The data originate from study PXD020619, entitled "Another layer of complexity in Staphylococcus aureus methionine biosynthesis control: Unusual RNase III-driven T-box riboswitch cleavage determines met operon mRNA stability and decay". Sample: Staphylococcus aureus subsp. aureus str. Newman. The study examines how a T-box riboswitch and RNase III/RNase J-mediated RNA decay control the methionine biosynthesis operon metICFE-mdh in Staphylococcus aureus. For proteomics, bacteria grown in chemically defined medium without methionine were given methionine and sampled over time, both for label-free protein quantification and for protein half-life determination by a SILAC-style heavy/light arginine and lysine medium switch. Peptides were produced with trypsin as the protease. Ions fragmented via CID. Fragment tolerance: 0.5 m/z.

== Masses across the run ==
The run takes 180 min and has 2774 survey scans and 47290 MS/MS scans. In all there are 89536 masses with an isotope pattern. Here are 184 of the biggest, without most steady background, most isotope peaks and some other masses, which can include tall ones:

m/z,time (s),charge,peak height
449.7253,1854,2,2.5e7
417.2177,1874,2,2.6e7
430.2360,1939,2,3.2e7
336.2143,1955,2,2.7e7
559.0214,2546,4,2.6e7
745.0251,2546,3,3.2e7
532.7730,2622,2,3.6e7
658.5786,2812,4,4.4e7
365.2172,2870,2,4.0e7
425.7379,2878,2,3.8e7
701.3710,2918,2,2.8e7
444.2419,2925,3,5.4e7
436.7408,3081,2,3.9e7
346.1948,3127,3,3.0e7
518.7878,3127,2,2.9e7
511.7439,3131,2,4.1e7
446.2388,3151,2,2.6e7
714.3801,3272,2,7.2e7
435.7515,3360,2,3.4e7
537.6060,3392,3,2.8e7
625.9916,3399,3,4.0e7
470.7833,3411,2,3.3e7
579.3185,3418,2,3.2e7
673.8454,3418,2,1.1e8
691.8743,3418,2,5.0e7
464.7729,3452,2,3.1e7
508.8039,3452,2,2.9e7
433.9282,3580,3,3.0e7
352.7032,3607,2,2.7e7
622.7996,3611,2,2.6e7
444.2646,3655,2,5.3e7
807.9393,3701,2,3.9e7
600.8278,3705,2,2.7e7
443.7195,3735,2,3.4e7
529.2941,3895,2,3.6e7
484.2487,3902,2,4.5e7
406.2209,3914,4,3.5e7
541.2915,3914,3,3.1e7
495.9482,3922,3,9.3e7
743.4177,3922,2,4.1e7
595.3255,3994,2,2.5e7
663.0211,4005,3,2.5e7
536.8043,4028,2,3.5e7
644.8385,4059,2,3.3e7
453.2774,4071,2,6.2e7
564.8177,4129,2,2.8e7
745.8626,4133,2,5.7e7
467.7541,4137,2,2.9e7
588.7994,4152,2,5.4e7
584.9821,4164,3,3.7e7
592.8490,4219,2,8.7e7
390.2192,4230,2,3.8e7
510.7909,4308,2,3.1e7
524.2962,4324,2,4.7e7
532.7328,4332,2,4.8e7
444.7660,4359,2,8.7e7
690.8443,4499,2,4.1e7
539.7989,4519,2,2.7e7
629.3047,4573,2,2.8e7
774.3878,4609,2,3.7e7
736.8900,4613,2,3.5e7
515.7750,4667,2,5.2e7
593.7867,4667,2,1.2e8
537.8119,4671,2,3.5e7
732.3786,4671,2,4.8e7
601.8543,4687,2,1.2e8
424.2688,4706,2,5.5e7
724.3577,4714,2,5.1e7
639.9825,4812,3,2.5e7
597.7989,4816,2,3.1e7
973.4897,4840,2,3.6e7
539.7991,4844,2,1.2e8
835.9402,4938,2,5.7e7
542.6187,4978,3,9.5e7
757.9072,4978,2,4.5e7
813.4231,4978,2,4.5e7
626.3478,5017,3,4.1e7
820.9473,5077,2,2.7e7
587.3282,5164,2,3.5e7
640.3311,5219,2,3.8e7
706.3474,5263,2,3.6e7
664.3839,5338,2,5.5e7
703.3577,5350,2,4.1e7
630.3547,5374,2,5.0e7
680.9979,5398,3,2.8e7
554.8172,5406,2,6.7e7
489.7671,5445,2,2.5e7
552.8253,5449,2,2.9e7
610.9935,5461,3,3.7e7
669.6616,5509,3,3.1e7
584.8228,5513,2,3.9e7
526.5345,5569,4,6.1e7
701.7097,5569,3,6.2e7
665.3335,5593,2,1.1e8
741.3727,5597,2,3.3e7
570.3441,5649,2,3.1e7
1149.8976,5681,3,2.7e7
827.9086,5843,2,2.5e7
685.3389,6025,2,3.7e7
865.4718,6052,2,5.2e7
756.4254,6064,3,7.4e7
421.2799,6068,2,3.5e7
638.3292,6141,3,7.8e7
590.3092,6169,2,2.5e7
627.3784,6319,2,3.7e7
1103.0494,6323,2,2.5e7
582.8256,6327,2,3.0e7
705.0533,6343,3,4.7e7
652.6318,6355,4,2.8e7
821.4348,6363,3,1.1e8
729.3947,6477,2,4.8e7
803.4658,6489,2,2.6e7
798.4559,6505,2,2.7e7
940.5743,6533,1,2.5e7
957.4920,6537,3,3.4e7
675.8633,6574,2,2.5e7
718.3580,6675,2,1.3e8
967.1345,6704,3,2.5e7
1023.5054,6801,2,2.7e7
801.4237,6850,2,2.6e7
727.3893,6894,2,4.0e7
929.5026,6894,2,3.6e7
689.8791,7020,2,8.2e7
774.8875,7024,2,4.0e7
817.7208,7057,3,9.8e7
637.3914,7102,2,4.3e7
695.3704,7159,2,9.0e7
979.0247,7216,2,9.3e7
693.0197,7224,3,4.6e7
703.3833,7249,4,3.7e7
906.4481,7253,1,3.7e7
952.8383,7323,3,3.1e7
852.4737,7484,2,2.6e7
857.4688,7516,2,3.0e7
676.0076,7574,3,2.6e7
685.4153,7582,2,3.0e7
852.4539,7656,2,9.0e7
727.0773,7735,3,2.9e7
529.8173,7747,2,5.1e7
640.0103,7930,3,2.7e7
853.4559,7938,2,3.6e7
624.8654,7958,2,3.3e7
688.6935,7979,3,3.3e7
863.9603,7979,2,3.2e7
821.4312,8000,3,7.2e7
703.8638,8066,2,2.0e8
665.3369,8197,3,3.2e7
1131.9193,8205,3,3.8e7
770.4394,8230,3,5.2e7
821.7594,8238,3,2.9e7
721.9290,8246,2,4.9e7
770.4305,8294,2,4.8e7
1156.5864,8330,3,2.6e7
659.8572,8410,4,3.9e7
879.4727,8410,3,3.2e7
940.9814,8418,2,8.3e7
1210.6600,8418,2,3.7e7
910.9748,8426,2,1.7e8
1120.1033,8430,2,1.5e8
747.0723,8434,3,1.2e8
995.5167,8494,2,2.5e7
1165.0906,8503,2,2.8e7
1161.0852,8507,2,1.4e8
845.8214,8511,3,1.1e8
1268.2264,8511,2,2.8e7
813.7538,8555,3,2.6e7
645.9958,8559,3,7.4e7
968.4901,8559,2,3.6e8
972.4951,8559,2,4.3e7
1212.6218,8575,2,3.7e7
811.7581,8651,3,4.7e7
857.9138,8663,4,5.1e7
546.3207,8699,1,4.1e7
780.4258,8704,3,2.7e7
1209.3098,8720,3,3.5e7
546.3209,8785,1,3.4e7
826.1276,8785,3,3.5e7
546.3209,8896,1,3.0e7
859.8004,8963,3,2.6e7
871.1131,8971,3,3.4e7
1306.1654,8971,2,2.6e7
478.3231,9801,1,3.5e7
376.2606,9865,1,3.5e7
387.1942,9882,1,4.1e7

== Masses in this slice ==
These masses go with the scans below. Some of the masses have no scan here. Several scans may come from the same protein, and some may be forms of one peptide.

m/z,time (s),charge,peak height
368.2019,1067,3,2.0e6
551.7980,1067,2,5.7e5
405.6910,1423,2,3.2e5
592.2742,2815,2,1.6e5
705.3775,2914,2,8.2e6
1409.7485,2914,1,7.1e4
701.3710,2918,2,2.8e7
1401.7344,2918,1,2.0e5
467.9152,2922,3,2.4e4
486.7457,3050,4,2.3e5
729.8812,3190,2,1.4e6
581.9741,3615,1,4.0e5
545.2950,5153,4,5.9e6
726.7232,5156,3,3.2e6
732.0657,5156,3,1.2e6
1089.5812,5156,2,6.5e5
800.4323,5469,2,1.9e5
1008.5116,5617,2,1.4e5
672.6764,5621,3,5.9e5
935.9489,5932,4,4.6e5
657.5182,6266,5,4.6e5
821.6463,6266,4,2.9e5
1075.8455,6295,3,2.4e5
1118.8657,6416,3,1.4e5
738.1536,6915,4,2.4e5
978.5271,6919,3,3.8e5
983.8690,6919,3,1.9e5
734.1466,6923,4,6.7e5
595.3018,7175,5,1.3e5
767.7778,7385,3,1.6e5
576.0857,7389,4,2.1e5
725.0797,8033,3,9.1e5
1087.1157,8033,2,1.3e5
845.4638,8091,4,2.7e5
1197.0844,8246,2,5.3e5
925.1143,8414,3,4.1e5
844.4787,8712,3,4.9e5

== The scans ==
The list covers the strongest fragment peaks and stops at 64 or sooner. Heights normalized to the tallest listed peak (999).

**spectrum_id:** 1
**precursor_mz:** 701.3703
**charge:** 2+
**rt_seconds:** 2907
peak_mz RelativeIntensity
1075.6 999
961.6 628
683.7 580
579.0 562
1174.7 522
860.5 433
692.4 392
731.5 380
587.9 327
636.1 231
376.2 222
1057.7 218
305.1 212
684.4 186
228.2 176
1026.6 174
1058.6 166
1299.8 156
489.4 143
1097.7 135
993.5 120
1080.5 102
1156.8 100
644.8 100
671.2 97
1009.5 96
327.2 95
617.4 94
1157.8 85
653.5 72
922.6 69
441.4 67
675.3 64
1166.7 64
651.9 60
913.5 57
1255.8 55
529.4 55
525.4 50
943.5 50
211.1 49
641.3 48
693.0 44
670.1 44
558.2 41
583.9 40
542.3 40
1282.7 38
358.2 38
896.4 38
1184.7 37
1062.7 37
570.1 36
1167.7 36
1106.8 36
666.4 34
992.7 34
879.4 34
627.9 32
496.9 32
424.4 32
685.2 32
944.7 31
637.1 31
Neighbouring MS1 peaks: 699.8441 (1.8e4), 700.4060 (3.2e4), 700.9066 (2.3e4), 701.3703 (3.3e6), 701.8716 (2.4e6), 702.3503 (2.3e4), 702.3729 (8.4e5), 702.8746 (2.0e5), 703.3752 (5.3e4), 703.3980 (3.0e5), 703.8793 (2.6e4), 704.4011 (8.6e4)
Assigned peaks: 211.1 (b2-NH3), 228.2 (b2), 305.1 (y3), 327.2 (b3), 376.2 (y4), 424.4 (b4-NH3), 441.4 (b4), 489.4 (y5), 525.4 (b5-NH3), 542.3 (b5), 579.0 (y11-H2O++), 587.9 (y11++), 617.4 (y6), 636.1 (y12-H2O++), 644.8 (y12++), 653.5 (b6-H2O), 692.4 (precursor-H2O++), 731.5 (y7), 860.5 (y8), 896.4 (b8-NH3), 913.5 (b8), 943.5 (y9-H2O), 944.7 (y9-H2O isotope), 961.6 (y9), 1009.5 (b9-NH3), 1026.6 (b9), 1057.7 (y10-H2O), 1058.6 (y10-H2O isotope), 1075.6 (y10), 1080.5 (b10-NH3), 1097.7 (b10), 1166.7 (b11-H2O), 1174.7 (y11), 1184.7 (b11), 1255.8 (b12)
Proposed peptide: INVNTENQIASAK, firm, 99%

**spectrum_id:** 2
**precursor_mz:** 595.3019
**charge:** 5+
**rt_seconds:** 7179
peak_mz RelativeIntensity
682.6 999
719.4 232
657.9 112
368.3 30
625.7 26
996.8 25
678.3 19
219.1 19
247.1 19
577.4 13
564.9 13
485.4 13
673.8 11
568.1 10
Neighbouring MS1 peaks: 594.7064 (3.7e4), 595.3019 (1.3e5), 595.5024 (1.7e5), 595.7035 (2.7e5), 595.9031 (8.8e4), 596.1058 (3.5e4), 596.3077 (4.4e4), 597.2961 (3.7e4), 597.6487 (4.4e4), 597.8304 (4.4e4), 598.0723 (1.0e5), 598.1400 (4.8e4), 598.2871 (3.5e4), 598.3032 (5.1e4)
Assigned peaks: 368.3 (y5++)
Proposed peptide: VFVEDDRLTLVSLNKDYDDLHFYR, tentative, 60%

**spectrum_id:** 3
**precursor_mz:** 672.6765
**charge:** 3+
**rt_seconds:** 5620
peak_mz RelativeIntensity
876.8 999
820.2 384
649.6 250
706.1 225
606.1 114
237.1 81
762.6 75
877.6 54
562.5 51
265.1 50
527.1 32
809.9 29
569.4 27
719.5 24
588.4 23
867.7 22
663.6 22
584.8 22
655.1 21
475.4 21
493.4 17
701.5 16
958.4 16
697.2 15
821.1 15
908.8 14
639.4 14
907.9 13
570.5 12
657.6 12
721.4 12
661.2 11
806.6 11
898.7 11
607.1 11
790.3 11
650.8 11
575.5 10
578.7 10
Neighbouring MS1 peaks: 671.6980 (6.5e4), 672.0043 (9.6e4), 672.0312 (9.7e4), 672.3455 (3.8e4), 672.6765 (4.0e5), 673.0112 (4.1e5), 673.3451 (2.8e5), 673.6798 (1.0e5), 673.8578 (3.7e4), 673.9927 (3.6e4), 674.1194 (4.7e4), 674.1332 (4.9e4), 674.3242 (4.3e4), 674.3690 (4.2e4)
Assigned peaks: 237.1 (a2), 265.1 (b2), 527.1 (y10++), 562.5 (y11++), 584.8 (y17+++), 588.4 (b5-H2O), 606.1 (y12++), 649.6 (y13++), 706.1 (y14++), 719.5 (b6), 762.6 (y15++), 820.2 (y16++), 867.7 (y17-H2O++), 876.8 (y17++)
Proposed peptide: TYIDLLSSASSQNVGHAPR, firm, 99%

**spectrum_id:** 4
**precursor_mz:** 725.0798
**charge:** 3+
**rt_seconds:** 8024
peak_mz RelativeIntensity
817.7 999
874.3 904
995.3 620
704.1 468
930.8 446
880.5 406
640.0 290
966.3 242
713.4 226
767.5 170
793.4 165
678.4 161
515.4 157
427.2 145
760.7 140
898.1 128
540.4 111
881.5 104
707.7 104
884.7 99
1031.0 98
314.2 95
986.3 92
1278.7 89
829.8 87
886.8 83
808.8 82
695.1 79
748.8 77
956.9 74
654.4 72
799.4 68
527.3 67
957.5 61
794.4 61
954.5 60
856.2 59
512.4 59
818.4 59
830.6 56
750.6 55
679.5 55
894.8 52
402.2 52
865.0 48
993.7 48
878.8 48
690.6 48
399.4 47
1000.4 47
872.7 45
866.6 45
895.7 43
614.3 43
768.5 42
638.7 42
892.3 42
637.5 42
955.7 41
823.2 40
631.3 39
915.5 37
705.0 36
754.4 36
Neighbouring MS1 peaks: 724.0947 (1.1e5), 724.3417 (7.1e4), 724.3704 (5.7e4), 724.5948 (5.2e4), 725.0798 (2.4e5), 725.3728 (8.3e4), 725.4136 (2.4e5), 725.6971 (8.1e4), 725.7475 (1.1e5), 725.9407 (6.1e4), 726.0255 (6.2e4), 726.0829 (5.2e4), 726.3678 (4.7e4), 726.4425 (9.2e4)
Assigned peaks: 314.2 (b3), 402.2 (y3), 427.2 (b4), 512.4 (a5), 515.4 (y4), 540.4 (b5 or b10++), 640.0 (y11++), 654.4 (b6), 678.4 (y5), 679.5 (y5 isotope), 704.1 (y12++), 760.7 (y13++), 767.5 (b7), 768.5 (b7 isotope), 793.4 (y6), 794.4 (y6 isotope), 817.7 (y14++), 829.8 (b15++), 874.3 (y15++), 880.5 (y7), 881.5 (y7 isotope), 886.8 (b16++), 930.8 (y16++), 993.7 (y8), 995.3 (y17++), 1031.0 (y18++), 1278.7 (y11)
Proposed peptide: LAELINIKPSTLSDYLNLR, firm, 99%

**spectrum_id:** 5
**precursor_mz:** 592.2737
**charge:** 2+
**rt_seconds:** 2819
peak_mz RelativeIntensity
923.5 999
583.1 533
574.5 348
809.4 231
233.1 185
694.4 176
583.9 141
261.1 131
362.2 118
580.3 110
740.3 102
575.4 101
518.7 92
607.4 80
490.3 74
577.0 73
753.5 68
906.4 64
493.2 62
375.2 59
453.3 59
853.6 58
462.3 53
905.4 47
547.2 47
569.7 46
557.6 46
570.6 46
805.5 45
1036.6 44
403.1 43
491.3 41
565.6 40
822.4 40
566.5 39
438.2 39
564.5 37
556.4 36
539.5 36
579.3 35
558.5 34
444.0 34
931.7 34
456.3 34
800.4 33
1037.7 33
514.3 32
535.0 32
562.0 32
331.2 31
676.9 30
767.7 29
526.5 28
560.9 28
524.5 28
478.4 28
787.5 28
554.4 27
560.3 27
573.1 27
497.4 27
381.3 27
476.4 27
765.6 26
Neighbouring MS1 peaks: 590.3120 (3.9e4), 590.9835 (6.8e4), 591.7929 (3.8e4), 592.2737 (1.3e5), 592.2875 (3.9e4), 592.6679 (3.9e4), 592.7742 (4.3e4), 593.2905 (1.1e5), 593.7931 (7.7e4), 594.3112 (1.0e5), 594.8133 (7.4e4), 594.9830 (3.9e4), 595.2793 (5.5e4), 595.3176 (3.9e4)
Assigned peaks: 233.1 (a2), 261.1 (b2), 362.2 (y3), 375.2 (b3), 490.3 (b4), 493.2 (y4), 518.7 (y9++), 560.3 (b5-NH3), 583.1 (precursor-H2O++), 607.4 (y5), 694.4 (y6), 809.4 (y7), 822.4 (b7), 905.4 (y8-H2O), 906.4 (y8-NH3), 923.5 (y8), 1036.6 (y9), 1037.7 (y9 isotope)
Proposed peptide: FLNDSNMSQK, firm, 99%

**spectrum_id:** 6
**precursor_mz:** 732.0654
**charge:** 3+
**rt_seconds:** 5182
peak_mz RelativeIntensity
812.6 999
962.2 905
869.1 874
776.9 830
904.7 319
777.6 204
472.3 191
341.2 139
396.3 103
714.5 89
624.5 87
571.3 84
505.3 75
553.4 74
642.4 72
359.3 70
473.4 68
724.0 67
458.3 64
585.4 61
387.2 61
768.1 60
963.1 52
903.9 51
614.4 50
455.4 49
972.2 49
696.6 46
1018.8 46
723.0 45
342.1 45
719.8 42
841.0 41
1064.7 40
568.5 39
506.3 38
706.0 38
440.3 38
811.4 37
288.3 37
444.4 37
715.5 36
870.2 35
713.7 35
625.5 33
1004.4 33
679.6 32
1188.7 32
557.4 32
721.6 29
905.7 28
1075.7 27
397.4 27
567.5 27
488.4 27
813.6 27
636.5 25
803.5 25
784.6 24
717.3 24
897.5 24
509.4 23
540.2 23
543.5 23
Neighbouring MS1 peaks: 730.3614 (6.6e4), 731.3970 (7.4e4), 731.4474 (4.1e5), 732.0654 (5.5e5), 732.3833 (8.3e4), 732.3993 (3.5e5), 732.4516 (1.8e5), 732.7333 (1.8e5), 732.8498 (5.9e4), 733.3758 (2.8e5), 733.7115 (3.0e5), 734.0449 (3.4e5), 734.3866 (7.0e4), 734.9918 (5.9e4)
Assigned peaks: 387.2 (b4), 440.3 (b5-H2O), 458.3 (b5), 571.3 (b6), 624.5 (b7-H2O), 625.5 (b7-H2O isotope), 636.5 (y12++), 642.4 (b7), 776.9 (y15++), 812.6 (y16++), 869.1 (y17++), 904.7 (y18++), 962.2 (y19++), 972.2 (b20++), 1018.8 (y20++)
Proposed peptide: TGIDALAPALGSVHGPYK[+8.0142]GEPK[+8.0142], good, 90%

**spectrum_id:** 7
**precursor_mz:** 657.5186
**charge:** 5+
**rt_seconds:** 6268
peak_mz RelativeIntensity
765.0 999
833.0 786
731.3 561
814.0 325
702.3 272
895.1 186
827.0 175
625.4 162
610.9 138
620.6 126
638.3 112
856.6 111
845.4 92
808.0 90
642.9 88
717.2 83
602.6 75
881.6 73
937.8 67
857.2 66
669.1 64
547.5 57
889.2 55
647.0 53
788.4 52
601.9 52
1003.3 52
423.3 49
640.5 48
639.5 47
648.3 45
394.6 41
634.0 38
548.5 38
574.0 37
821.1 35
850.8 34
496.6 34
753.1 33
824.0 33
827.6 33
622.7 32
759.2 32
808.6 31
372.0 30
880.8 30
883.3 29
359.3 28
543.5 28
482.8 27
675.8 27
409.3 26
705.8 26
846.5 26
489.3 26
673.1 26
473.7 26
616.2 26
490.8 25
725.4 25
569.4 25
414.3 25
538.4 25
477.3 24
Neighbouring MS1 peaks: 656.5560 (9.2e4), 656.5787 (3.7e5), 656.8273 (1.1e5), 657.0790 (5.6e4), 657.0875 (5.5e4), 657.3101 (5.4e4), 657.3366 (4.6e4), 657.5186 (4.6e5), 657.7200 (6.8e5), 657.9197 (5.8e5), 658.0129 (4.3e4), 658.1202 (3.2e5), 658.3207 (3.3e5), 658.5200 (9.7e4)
Assigned peaks: 477.3 (y4), 489.3 (b4), 625.4 (y17+++), 702.3 (y19+++), 717.2 (b6), 731.3 (y20+++), 765.0 (y21+++), 788.4 (b7), 814.0 (y22+++), 833.0 (y23+++), 845.4 (b8), 846.5 (b8 isotope), 856.6 (y24+++), 895.1 (y25+++)
Proposed peptide: C[+57.0215]KEAIDAGFTSVMIDASHSPFEENVATTKK, firm, 99%

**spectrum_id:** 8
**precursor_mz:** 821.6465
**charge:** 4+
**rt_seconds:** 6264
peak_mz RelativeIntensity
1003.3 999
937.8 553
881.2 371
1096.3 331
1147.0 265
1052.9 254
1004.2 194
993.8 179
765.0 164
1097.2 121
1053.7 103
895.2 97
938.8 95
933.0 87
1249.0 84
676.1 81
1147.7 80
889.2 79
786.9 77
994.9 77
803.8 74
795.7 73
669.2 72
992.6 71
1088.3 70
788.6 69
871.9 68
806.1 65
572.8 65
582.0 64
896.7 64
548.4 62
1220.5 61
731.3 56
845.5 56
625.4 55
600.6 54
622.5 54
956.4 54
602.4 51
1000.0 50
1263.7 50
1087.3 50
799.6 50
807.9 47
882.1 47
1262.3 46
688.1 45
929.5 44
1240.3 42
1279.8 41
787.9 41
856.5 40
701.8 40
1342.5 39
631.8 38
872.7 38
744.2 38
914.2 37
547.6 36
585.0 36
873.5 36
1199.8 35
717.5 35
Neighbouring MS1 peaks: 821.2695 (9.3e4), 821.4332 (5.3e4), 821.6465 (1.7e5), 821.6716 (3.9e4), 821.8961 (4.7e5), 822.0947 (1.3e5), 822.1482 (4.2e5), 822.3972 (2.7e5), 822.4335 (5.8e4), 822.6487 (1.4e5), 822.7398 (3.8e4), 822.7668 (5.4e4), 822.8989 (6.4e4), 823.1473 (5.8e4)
Same neutral mass as scan 7, at another charge and at about the same time. The peaks in common include that scan's b8, y21+++ and y25+++.
Assigned peaks: 548.4 (y5), 602.4 (b5), 676.1 (y12++), 765.0 (y21+++), 845.5 (b8), 881.2 (y16++), 895.2 (y25+++), 937.8 (y17++), 1003.3 (y18++), 1052.9 (y19++), 1096.3 (y20++), 1147.0 (y21++), 1249.0 (y23++), 1263.7 (y11)
Proposed peptide: C[+57.0215]KEAIDAGFTSVMIDASHSPFEENVATTKK, firm, 99%

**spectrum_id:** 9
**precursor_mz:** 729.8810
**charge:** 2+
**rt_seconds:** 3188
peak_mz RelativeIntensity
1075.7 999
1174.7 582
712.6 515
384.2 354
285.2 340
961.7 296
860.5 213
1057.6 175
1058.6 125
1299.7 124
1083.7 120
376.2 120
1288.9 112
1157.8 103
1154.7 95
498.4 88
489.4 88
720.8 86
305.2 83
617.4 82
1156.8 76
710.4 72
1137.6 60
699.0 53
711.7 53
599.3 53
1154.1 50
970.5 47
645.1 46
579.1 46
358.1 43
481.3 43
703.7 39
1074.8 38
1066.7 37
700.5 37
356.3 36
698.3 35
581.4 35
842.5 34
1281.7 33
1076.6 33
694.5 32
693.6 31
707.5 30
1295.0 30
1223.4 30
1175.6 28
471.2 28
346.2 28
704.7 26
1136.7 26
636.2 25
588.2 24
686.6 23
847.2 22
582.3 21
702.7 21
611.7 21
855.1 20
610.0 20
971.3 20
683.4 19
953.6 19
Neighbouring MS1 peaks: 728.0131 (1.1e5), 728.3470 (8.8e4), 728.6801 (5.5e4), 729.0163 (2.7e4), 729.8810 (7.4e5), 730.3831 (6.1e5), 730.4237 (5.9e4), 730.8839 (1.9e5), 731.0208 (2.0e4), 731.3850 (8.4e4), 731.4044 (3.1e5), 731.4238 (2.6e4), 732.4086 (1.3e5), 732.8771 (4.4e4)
Compared with scan 1, this peptide measures about 57.02 Da heavier. Shared peaks include scan 1's y4, y5, y6, y8, y9, y10, y11 and y12++. Moved by the same mass: that scan's b2 to 285.2, b3 to 384.2, b4 to 498.4, b8 to 970.5, b9 to 1083.7.
Assigned peaks: 285.2 (b2), 305.2 (y3), 356.3 (a3), 376.2 (y4), 384.2 (b3), 489.4 (y5), 498.4 (b4), 581.4 (b5-H2O), 617.4 (y6), 645.1 (y12++), 700.5 (a6), 710.4 (b6-H2O), 720.8 (precursor-H2O++), 860.5 (y8), 953.6 (b8-NH3), 961.7 (y9), 970.5 (b8), 971.3 (b8 isotope), 1057.6 (y10-H2O), 1058.6 (y10-H2O isotope), 1066.7 (b9-NH3), 1075.7 (y10), 1076.6 (y10 isotope), 1083.7 (b9), 1136.7 (b10-H2O), 1137.6 (b10-NH3), 1154.7 (b10), 1156.8 (y11-H2O), 1157.8 (y11-NH3), 1174.7 (y11), 1175.6 (y11 isotope), 1288.9 (y12)
Proposed peptide: [+57.0215]-INVNTENQIASAK, good, 85%

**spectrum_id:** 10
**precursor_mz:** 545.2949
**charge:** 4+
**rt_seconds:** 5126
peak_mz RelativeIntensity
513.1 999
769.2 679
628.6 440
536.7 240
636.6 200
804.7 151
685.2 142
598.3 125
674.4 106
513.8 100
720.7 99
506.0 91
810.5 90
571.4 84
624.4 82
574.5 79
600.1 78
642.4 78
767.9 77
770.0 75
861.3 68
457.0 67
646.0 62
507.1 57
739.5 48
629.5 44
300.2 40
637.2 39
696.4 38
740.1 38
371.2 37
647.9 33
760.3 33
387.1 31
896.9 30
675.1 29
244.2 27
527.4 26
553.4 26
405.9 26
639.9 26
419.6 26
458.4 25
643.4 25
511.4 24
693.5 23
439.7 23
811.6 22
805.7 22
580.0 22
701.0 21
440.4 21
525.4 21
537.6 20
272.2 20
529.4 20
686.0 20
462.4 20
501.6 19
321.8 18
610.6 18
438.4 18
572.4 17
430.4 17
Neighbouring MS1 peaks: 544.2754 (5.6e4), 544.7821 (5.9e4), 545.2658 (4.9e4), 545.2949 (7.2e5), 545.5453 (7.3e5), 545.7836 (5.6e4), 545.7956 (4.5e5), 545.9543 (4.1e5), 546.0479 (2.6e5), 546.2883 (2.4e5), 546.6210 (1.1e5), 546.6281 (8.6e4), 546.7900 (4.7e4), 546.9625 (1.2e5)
Relative to scan 6, the neutral mass is about 16.02 Da lighter. The peaks in common include that scan's b4, b5, b6 and b7. Shifted by that mass, divided by the ion's charge: scan 6's y12++ to 628.6, y15++ to 769.2, y16++ to 804.7, y17++ to 861.3.
Assigned peaks: 272.2 (b3), 387.1 (b4), 458.4 (b5), 513.1 (y15+++), 536.7 (y16+++), 571.4 (b6), 572.4 (b6 isotope), 598.3 (y18+++), 600.1 (y11++), 624.4 (b7-H2O), 628.6 (y12++), 636.6 (y19+++), 642.4 (b7), 643.4 (b7 isotope), 674.4 (y20+++), 685.2 (y13++), 720.7 (y14++ or b16-H2O++), 739.5 (b8), 769.2 (y15++), 804.7 (y16++), 810.5 (b9), 811.6 (b9 isotope), 861.3 (y17++)
Proposed peptide: TGIDALAPALGSVHGPYKGEPK, firm, 99%

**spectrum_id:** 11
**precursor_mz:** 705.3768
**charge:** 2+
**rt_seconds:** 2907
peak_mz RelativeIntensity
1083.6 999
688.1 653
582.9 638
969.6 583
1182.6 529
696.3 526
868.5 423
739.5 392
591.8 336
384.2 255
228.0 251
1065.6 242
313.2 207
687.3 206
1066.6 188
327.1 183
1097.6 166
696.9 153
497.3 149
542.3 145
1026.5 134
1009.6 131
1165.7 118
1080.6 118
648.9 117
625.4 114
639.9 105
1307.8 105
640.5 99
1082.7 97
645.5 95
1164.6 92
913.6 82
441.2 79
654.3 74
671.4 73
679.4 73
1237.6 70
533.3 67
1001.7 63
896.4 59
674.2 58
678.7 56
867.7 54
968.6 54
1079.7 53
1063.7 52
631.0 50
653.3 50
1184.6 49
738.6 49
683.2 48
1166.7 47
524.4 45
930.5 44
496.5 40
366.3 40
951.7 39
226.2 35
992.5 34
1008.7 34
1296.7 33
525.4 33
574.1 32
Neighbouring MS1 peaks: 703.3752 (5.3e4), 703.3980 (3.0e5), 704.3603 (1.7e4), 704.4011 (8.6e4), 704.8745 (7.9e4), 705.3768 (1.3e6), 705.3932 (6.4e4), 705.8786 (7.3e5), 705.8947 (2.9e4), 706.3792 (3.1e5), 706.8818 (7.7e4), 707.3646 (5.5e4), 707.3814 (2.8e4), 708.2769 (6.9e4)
Relative to scan 1, the neutral mass is about 8.01 Da heavier. Shared peaks include scan 1's b2, b3, b4, b5, b8, b9, b10 and b11. Moved by the same mass: scan 1's y3 to 313.2, y4 to 384.2, y5 to 497.3, y6 to 625.4, y7 to 739.5.
Assigned peaks: 226.2 (y2), 228.0 (b2), 313.2 (y3), 327.1 (b3), 366.3 (y4-H2O), 384.2 (y4), 441.2 (b4), 497.3 (y5), 524.4 (b5-H2O), 533.3 (y10-H2O++), 542.3 (b5), 582.9 (y11-H2O++), 591.8 (y11++), 625.4 (y6), 639.9 (y12-H2O++), 648.9 (y12++), 653.3 (b6-H2O), 654.3 (b6-NH3), 671.4 (b6), 696.3 (precursor-H2O++), 739.5 (y7), 868.5 (y8), 896.4 (b8-NH3), 913.6 (b8), 951.7 (y9-H2O), 969.6 (y9), 1008.7 (b9-H2O), 1009.6 (b9-NH3), 1026.5 (b9), 1065.6 (y10-H2O), 1080.6 (b10-NH3), 1083.6 (y10), 1097.6 (b10), 1164.6 (y11-H2O), 1182.6 (y11), 1184.6 (b11), 1237.6 (b12-H2O), 1296.7 (y12)
Proposed peptide: INVNTENQIASAK[+8.0142], firm, 99%

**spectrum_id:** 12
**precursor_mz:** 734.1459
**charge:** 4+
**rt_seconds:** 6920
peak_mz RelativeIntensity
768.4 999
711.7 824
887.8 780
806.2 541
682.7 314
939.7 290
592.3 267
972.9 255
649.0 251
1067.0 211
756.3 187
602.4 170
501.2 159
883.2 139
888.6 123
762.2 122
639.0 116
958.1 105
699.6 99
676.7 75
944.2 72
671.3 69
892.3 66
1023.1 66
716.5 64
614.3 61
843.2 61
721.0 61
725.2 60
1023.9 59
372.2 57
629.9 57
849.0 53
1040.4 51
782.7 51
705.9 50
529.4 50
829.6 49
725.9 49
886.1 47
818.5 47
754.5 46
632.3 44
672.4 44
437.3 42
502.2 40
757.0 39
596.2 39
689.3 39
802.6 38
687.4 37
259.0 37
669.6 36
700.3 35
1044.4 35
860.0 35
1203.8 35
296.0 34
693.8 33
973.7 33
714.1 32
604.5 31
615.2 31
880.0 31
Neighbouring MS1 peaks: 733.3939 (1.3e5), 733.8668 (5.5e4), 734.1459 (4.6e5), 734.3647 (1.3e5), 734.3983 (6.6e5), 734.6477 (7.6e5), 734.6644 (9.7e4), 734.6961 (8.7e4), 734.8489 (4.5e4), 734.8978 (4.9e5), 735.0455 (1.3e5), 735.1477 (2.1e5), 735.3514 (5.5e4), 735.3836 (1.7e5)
Assigned peaks: 372.2 (b3-H2O), 501.2 (b4-H2O), 502.2 (b4-H2O isotope), 592.3 (y17+++), 632.3 (b5), 649.0 (y19+++), 671.3 (b6-H2O), 682.7 (y20+++), 689.3 (b6), 711.7 (y21+++), 762.2 (y23-H2O+++), 768.4 (y23+++), 806.2 (y24+++), 829.6 (y7), 887.8 (y17++), 944.2 (y18++), 972.9 (y19++), 1023.1 (y20++), 1067.0 (y21++)
Proposed peptide: EMEEIGLSTGLPLVLHGGTGIPTKDIQK, firm, 99%

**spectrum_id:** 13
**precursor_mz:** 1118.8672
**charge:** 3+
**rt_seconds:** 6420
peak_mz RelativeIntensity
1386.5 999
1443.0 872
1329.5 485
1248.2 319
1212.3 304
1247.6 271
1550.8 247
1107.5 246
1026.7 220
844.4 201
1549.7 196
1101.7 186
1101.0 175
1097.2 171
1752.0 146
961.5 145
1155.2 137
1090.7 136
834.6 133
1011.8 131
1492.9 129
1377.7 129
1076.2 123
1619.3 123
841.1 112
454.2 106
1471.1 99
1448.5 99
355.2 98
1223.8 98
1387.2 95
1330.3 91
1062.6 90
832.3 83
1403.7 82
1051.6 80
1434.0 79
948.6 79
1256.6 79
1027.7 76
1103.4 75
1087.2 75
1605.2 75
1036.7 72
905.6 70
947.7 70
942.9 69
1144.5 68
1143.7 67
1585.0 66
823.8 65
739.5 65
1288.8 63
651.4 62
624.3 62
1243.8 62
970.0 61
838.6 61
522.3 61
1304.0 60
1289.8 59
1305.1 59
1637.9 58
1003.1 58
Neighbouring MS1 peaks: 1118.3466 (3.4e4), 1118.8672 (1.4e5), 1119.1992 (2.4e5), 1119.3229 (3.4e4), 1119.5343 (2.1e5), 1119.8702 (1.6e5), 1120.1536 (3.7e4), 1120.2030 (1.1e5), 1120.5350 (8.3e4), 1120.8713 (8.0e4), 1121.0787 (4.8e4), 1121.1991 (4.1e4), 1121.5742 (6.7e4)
Assigned peaks: 355.2 (b3-NH3), 454.2 (b4-NH3), 624.3 (y5), 739.5 (y6), 832.3 (y22+++ or y15-H2O++), 838.6 (y7), 841.1 (y15++), 844.4 (b7-NH3), 905.6 (y16++), 970.0 (y17++), 1026.7 (y18++), 1051.6 (y9), 1076.2 (y28+++), 1090.7 (y19++), 1143.7 (b20-H2O++), 1155.2 (y20++), 1212.3 (y21++), 1223.8 (y11), 1247.6 (y22++), 1329.5 (y23++), 1386.5 (y24++), 1443.0 (y25++), 1471.1 (b26-H2O++ or b26-NH3++), 1549.7 (y27++)
Proposed peptide: QENVLNYANEQLEEQNSKGDNVVDINSYK, firm, 99%

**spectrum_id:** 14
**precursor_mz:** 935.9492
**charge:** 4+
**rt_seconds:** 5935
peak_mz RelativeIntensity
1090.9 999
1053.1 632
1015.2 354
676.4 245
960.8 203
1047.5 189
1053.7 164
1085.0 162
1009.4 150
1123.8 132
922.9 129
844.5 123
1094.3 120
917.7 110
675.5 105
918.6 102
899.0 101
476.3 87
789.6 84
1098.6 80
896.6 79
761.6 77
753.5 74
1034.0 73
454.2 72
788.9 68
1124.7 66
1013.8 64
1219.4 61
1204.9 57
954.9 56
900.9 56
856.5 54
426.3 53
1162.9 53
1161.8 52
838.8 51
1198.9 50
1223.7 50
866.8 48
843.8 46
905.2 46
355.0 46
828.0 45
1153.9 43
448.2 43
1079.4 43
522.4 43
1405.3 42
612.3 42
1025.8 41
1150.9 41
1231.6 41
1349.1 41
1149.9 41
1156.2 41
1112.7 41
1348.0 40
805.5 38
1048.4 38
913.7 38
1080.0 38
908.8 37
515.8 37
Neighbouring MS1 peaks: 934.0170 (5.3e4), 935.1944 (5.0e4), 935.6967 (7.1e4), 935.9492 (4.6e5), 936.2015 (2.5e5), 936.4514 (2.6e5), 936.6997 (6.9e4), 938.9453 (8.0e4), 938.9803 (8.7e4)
Assigned peaks: 454.2 (b4-NH3), 805.5 (y14++), 844.5 (b7-NH3), 896.6 (y7), 960.8 (y25+++ or y17-H2O++), 1009.4 (y8), 1015.2 (y26+++), 1034.0 (y18++), 1047.5 (y27-H2O+++ or y27-NH3+++), 1053.1 (y27+++), 1085.0 (y28-H2O+++), 1090.9 (y28+++), 1098.6 (y19++), 1123.8 (y29+++), 1223.7 (y10), 1405.3 (y24++)
Proposed peptide: QENVLNYANEQLEEQNSKGDN[+0.9840]VVDINSYKQEK, tentative, 45%; or QENVLNYANEQLEEQNSKGDNVVDINSYKQEK via the M+1 peak, speculative, 20%; or QENVLNYANEQLEEQN[+0.9840]SKGDNVVDINSYKQEK, speculative, 15%; or QENVLNYANEQLEEQ[+0.9840]NSKGDNVVDINSYKQEK, speculative, 5%

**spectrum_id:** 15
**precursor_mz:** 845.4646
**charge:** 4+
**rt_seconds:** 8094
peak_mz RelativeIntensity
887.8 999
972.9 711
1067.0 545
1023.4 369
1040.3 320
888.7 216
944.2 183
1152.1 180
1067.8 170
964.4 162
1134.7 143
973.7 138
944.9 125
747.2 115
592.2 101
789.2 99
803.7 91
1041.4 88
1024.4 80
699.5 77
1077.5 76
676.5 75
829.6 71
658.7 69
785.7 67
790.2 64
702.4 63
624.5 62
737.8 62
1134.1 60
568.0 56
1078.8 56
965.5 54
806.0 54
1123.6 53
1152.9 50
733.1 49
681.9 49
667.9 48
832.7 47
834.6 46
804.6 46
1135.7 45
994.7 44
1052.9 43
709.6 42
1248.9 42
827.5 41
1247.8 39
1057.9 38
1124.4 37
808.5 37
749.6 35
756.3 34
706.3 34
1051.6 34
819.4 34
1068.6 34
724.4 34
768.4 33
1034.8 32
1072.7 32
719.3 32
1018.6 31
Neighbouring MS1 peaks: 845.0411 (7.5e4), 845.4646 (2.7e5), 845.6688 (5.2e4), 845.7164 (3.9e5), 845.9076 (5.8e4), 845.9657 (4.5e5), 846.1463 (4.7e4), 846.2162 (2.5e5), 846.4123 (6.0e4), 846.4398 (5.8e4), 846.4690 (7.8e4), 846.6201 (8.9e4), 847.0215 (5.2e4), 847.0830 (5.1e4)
Relative to scan 12, the neutral mass is about 445.27 Da heavier. The peaks in common include scan 12's y7, y17++, y17+++, y18++, y19++, y20++ and y21++. Shifted by that mass: that scan's b5 to 1077.5 (b9 here), b6 to 1134.7 (b10 here).
Assigned peaks: 592.2 (y17+++), 706.3 (b6), 747.2 (b14++), 803.7 (b15++), 829.6 (y7), 887.8 (y17++), 944.2 (y18++), 964.4 (b8), 965.5 (b8 isotope), 972.9 (y19++), 1023.4 (y20++), 1067.0 (y21++), 1077.5 (b9), 1134.7 (b10), 1135.7 (b10 isotope), 1152.1 (y23++), 1247.8 (b11)
Proposed peptide: LGFKEMEEIGLSTGLPLVLHGGTGIPTKDIQK, good, 90%

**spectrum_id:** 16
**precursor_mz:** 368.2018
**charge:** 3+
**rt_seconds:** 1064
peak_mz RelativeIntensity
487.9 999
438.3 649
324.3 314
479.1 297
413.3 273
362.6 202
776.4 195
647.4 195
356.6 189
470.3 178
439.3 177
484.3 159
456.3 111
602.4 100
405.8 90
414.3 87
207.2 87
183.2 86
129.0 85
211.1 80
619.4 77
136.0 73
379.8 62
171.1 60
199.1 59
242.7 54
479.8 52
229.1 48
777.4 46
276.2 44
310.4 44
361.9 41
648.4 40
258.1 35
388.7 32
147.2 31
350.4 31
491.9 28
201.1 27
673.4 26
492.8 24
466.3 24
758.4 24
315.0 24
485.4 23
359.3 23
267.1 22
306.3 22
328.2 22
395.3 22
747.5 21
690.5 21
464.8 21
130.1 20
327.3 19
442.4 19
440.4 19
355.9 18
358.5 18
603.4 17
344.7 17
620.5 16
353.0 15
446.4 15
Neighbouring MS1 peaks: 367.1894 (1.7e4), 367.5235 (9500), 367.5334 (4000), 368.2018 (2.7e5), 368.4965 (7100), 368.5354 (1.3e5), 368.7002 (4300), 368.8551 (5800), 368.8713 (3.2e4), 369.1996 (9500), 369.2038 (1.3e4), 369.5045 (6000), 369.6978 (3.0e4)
Assigned peaks: 136.0 (Imm-Y), 147.2 (y1), 207.2 (y3++), 242.7 (y4++), 276.2 (y2), 324.3 (y5++), 327.3 (b3), 362.6 (precursor-H2O+++), 388.7 (y6++), 395.3 (y3-H2O), 413.3 (y3), 438.3 (y7++), 456.3 (b4), 466.3 (y4-H2O), 479.1 (b8++ or y8-H2O++), 484.3 (y4), 485.4 (y4 isotope), 487.9 (y8++), 602.4 (b5-NH3), 603.4 (b5-NH3 isotope), 619.4 (b5), 620.5 (b5 isotope), 647.4 (y5), 648.4 (y5 isotope), 673.4 (b6-NH3), 690.5 (b6), 758.4 (y6-H2O), 776.4 (y6), 777.4 (y6 isotope)
Proposed peptide: KVVEYAHEK, firm, 99%

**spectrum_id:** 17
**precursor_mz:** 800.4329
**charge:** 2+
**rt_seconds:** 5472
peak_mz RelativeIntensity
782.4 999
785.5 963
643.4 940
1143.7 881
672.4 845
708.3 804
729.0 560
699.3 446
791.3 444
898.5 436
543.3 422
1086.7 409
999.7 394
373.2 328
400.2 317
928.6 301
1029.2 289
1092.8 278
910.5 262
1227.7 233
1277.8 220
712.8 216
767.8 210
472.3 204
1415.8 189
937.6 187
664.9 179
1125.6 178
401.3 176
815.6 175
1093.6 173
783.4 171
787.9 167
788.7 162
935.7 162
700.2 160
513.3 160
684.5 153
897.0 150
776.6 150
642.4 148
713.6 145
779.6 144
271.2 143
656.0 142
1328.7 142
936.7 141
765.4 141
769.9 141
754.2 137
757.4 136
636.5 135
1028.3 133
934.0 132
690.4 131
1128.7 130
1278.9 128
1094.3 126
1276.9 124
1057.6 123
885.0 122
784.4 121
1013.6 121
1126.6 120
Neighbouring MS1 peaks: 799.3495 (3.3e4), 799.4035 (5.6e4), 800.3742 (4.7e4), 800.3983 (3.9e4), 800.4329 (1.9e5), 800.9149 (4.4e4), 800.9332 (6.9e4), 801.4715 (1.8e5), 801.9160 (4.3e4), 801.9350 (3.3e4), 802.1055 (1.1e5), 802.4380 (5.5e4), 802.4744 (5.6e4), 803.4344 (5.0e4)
Assigned peaks: 373.2 (y3), 472.3 (y4), 543.3 (y5), 636.5 (y12++), 672.4 (y6), 684.5 (b8-H2O), 708.3 (y14++), 785.5 (y7), 791.3 (precursor-H2O++), 815.6 (b9), 898.5 (y8), 910.5 (b10-H2O), 928.6 (b10), 999.7 (y9), 1057.6 (b11), 1086.7 (y10), 1128.7 (b12), 1143.7 (y11), 1227.7 (b13), 1328.7 (y13 or b14), 1415.8 (y14 or b15)
Proposed peptide: AISGQGSTLIEAVTSR[+10.0083], firm, 99%

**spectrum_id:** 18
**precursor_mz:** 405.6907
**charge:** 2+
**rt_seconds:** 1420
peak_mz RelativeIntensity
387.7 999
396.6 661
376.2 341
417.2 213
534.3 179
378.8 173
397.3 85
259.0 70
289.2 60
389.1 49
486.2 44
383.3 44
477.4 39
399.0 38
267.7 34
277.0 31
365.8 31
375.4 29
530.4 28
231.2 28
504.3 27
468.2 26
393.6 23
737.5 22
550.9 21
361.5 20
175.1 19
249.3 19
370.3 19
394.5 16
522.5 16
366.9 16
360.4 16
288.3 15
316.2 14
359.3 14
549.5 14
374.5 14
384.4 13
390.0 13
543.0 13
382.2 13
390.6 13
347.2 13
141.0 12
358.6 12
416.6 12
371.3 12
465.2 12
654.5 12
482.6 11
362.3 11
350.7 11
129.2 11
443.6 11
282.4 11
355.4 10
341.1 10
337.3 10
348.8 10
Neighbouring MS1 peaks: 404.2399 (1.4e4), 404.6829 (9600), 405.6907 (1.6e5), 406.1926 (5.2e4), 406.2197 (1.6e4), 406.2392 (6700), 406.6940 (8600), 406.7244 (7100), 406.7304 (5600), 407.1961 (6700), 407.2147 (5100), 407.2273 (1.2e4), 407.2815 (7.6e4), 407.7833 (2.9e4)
Assigned peaks: 267.7 (y5++), 277.0 (b2), 289.2 (y2), 376.2 (y3), 396.6 (precursor-H2O++), 417.2 (b4-H2O), 477.4 (y4), 504.3 (b5-H2O), 534.3 (y5)
Proposed peptide: EFGTSNR, firm, 99%

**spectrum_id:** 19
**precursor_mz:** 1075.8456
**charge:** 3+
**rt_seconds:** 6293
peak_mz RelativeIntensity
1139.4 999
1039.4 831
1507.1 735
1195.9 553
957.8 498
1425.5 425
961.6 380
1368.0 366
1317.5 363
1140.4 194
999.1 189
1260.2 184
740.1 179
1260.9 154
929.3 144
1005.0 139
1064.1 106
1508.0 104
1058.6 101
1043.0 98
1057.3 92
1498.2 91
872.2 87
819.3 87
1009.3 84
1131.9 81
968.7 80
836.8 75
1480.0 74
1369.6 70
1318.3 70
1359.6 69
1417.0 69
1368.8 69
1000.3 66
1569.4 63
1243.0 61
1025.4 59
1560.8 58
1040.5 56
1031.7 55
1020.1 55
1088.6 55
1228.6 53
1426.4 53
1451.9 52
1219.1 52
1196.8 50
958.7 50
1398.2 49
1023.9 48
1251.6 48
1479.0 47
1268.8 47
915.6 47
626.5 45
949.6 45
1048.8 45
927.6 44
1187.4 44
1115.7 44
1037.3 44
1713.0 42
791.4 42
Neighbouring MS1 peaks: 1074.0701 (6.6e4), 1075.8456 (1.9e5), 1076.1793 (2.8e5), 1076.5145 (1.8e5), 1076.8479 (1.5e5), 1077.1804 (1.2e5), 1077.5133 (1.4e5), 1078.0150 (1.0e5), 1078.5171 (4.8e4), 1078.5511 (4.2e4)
Assigned peaks: 740.1 (y12++), 819.3 (b7-NH3), 872.2 (y14++), 929.3 (y15++), 949.6 (b8), 957.8 (y16++), 999.1 (y25-H2O+++ or y25-NH3+++), 1005.0 (y25+++), 1025.4 (y8), 1039.4 (y17++), 1043.0 (y26+++), 1088.6 (y18++), 1139.4 (y19++), 1195.9 (y20++), 1260.2 (y21++), 1317.5 (y22++), 1368.0 (y23++), 1369.6 (b12), 1425.5 (y24++), 1507.1 (y25++)
Proposed peptide: VNYDTNEITVYGNTYPLKDTC[+57.0215]FQTVNR, firm, 99%

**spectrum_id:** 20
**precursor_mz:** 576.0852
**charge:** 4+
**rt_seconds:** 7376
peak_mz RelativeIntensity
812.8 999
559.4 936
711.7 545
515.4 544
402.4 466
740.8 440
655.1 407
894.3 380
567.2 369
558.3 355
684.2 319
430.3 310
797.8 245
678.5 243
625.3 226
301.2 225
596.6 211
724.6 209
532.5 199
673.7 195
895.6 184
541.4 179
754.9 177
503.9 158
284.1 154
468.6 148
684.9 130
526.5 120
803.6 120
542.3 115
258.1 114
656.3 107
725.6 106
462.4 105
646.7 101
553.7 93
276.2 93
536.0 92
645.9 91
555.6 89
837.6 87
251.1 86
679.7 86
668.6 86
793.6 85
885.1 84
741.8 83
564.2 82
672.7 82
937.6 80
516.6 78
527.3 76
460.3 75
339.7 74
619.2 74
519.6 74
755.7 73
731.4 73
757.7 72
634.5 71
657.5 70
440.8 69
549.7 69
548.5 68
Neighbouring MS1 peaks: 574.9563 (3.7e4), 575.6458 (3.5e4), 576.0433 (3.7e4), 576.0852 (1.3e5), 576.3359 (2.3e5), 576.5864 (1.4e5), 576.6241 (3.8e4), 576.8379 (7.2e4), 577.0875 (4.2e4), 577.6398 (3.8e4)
Relative to scan 4, this peptide measures about 128.09 Da heavier. Recurring here: scan 4's y3, y4, y5 and y6. Moved by the same mass, divided by the ion's charge: scan 4's b4 to 555.6 (b5 here), b7 to 895.6 (b8 here), b15++ to 894.3 (b16++ here).
Assigned peaks: 339.7 (y5++), 402.4 (y3), 440.8 (y7++), 515.4 (y4), 516.6 (y4 isotope), 555.6 (b5), 655.1 (b12++), 668.6 (b6), 678.5 (y5), 711.7 (b13++), 754.9 (b14++), 793.6 (y6), 803.6 (b15-H2O++), 812.8 (b15++), 885.1 (b16-H2O++), 894.3 (b16++), 895.6 (b8)
Proposed peptide: KLAELINIKPSTLSDYLNLR, good, 90%

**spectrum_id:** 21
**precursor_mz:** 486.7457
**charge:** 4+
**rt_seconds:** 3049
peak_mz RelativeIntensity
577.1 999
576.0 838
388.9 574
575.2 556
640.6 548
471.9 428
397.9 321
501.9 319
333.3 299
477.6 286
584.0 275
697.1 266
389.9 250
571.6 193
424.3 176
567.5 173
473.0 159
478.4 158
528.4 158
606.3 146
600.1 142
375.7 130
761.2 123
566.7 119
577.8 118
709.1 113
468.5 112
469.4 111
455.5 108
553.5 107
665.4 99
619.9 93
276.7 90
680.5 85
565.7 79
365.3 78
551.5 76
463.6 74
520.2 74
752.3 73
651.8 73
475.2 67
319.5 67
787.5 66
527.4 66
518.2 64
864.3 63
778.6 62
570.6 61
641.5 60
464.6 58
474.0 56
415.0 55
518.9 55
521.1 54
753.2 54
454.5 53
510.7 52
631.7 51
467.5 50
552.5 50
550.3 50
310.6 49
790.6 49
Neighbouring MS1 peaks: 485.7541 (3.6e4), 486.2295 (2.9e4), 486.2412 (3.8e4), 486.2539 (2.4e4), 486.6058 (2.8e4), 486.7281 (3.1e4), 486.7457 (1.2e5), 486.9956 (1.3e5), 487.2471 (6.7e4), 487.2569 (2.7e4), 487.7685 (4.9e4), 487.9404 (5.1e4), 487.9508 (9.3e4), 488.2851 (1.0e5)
Assigned peaks: 276.7 (b5++), 333.3 (b6++ or y5++), 365.3 (y3), 397.9 (y6++), 424.3 (b4), 455.5 (y7++), 528.4 (y4), 553.5 (y13+++), 566.7 (b10-H2O++), 576.0 (b10++), 577.1 (y14+++), 584.0 (y9++), 600.1 (b15+++), 619.9 (y15+++), 640.6 (y10++ or b11++), 665.4 (y5 or b6), 697.1 (y11++), 709.1 (b12++), 761.2 (y12++), 778.6 (b7), 790.6 (b13++)
Proposed peptide: SKAHQLIQEDEHYFAK, firm, 99%

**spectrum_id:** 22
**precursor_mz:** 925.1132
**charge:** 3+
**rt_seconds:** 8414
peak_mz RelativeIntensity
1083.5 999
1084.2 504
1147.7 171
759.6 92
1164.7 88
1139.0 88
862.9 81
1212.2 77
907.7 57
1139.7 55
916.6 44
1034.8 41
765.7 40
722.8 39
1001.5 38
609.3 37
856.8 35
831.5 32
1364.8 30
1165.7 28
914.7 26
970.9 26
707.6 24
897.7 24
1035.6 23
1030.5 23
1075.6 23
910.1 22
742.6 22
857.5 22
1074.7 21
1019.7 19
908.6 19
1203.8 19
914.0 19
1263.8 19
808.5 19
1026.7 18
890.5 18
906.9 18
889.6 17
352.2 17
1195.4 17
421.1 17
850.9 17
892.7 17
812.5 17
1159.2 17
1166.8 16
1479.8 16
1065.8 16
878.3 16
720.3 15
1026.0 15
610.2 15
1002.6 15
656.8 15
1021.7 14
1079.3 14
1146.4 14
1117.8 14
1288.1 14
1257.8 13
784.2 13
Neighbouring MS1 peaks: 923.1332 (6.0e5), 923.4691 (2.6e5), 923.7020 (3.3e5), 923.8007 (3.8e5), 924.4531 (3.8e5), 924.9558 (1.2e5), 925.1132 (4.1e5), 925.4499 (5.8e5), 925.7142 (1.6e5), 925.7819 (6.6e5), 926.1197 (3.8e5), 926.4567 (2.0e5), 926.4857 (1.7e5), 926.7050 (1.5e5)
Assigned peaks: 609.3 (b5), 610.2 (b5 isotope), 862.9 (y22+++), 970.9 (y17++), 1001.5 (b9-H2O), 1002.6 (b9-H2O isotope), 1083.5 (y19++), 1139.7 (b20++), 1147.7 (y10)
Proposed peptide: GMYEQPQANSVEEYLAPLKEMFAK, good, 90%

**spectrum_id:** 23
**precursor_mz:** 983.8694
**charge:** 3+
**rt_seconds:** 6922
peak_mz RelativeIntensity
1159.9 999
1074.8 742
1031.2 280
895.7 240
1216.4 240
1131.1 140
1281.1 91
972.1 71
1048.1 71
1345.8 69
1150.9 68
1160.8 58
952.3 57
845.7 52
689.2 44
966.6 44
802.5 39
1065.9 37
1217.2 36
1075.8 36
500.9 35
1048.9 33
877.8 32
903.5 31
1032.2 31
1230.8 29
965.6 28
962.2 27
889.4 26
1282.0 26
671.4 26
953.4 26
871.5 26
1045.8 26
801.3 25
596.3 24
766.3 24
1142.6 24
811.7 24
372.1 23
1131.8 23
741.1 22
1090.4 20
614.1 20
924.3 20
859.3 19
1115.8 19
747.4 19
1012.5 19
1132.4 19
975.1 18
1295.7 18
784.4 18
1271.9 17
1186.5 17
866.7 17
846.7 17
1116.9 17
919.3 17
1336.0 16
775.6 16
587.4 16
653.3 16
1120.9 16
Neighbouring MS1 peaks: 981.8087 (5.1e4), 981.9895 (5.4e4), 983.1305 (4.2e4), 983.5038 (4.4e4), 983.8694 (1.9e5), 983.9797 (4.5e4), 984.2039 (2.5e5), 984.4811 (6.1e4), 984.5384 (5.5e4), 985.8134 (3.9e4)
Against scan 12, the neutral mass is about 16.03 Da heavier. Moved by the same mass, divided by the ion's charge: that scan's y7 to 845.7, y17++ to 895.7, y18++ to 952.3, y20++ to 1031.2, y21++ to 1074.8.
Assigned peaks: 671.4 (b6-H2O), 741.1 (y14++), 802.5 (b7), 845.7 (y7), 846.7 (y7 isotope), 871.5 (b8-H2O), 889.4 (b8), 895.7 (y17++), 952.3 (y18++), 1031.2 (y20++), 1074.8 (y21++), 1131.1 (y22++), 1142.6 (b11-H2O), 1159.9 (y23++), 1216.4 (y24++), 1230.8 (y12), 1281.1 (y25++)
Proposed peptide: EMEEIGLSTGLPLVLHGGTGIPTK[+8.0142]DIQK[+8.0142], firm, 99%

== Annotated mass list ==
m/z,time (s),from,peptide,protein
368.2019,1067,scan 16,KVVEYAHEK,fba
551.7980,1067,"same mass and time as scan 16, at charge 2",KVVEYAHEK,fba
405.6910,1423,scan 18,EFGTSNR,fba
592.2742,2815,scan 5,FLNDSNMSQK,Phage cI-like repressor (A0A0H3KDZ7)
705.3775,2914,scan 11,INVNTENQIASAK[+8.0142],fba
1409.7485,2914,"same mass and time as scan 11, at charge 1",INVNTENQIASAK[+8.0142],fba
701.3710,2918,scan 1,INVNTENQIASAK,fba
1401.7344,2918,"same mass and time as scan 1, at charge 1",INVNTENQIASAK,fba
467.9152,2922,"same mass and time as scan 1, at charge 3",INVNTENQIASAK,fba
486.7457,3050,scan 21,SKAHQLIQEDEHYFAK,(S)-3-amino-2-methylpropionate transaminase (A0A0H3KF96)
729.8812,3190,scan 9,[+57.0215]-INVNTENQIASAK,fba
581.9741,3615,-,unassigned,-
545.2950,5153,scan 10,TGIDALAPALGSVHGPYKGEPK,fba
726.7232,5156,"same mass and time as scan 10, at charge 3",TGIDALAPALGSVHGPYKGEPK,fba
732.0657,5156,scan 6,TGIDALAPALGSVHGPYK[+8.0142]GEPK[+8.0142],fba
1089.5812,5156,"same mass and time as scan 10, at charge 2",TGIDALAPALGSVHGPYKGEPK,fba
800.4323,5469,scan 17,AISGQGSTLIEAVTSR[+10.0083],2-oxoisovalerate dehydrogenase subunit alpha (A0A0H3K8A9)
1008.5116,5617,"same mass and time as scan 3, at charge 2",TYIDLLSSASSQNVGHAPR,(S)-3-amino-2-methylpropionate transaminase (A0A0H3KF96)
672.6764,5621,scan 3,TYIDLLSSASSQNVGHAPR,(S)-3-amino-2-methylpropionate transaminase (A0A0H3KF96)
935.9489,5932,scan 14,QENVLNYANEQLEEQNSKGDN[+0.9840]VVDINSYKQEK (modification uncertain),Phage cI-like repressor (A0A0H3KDZ7)
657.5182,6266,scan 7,C[+57.0215]KEAIDAGFTSVMIDASHSPFEENVATTKK,fba
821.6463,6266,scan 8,C[+57.0215]KEAIDAGFTSVMIDASHSPFEENVATTKK,fba
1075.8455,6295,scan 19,VNYDTNEITVYGNTYPLKDTC[+57.0215]FQTVNR,fbp
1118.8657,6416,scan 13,QENVLNYANEQLEEQNSKGDNVVDINSYK,Phage cI-like repressor (A0A0H3KDZ7)
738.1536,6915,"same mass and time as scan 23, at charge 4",EMEEIGLSTGLPLVLHGGTGIPTK[+8.0142]DIQK[+8.0142],fba
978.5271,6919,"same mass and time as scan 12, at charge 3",EMEEIGLSTGLPLVLHGGTGIPTKDIQK,fba
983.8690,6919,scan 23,EMEEIGLSTGLPLVLHGGTGIPTK[+8.0142]DIQK[+8.0142],fba
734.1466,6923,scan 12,EMEEIGLSTGLPLVLHGGTGIPTKDIQK,fba
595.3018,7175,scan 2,VFVEDDRLTLVSLNKDYDDLHFYR (uncertain),"Phage cI-like repressor (A0A0H3KDZ7), if the peptide is right"
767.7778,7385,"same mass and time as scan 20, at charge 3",KLAELINIKPSTLSDYLNLR,Phage cI-like repressor (A0A0H3KDZ7)
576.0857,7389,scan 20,KLAELINIKPSTLSDYLNLR,Phage cI-like repressor (A0A0H3KDZ7)
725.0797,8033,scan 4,LAELINIKPSTLSDYLNLR,Phage cI-like repressor (A0A0H3KDZ7)
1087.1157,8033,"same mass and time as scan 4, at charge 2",LAELINIKPSTLSDYLNLR,Phage cI-like repressor (A0A0H3KDZ7)
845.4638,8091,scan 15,LGFKEMEEIGLSTGLPLVLHGGTGIPTKDIQK,fba
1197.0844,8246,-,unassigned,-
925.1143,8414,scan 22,GMYEQPQANSVEEYLAPLKEMFAK,(S)-3-amino-2-methylpropionate transaminase (A0A0H3KF96)
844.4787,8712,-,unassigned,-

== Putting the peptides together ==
- Scans 1, 6, 7, 8, 9, 10, 11, 12, 15, 16, 18 and 23: 7 peptides of Fructose-bisphosphate aldolase (fba, P67477). These scans cover residues 93-130, 168-221, 230-242 and 278-284 of its 286 residues.
- Scans 3, 21 and 22: 3 peptides of (S)-3-amino-2-methylpropionate transaminase (NWMN_2501, A0A0H3KF96). These scans cover residues 14-29, 55-73 and 190-213 of its 457 residues.
- Scans 4, 5, 13, 14 and 20: 5 peptides of Phage cI-like repressor (NWMN_1921, A0A0H3KDZ7). These scans cover residues 16-45 and 89-120 of its 237 residues. Scan 2 may belong here too.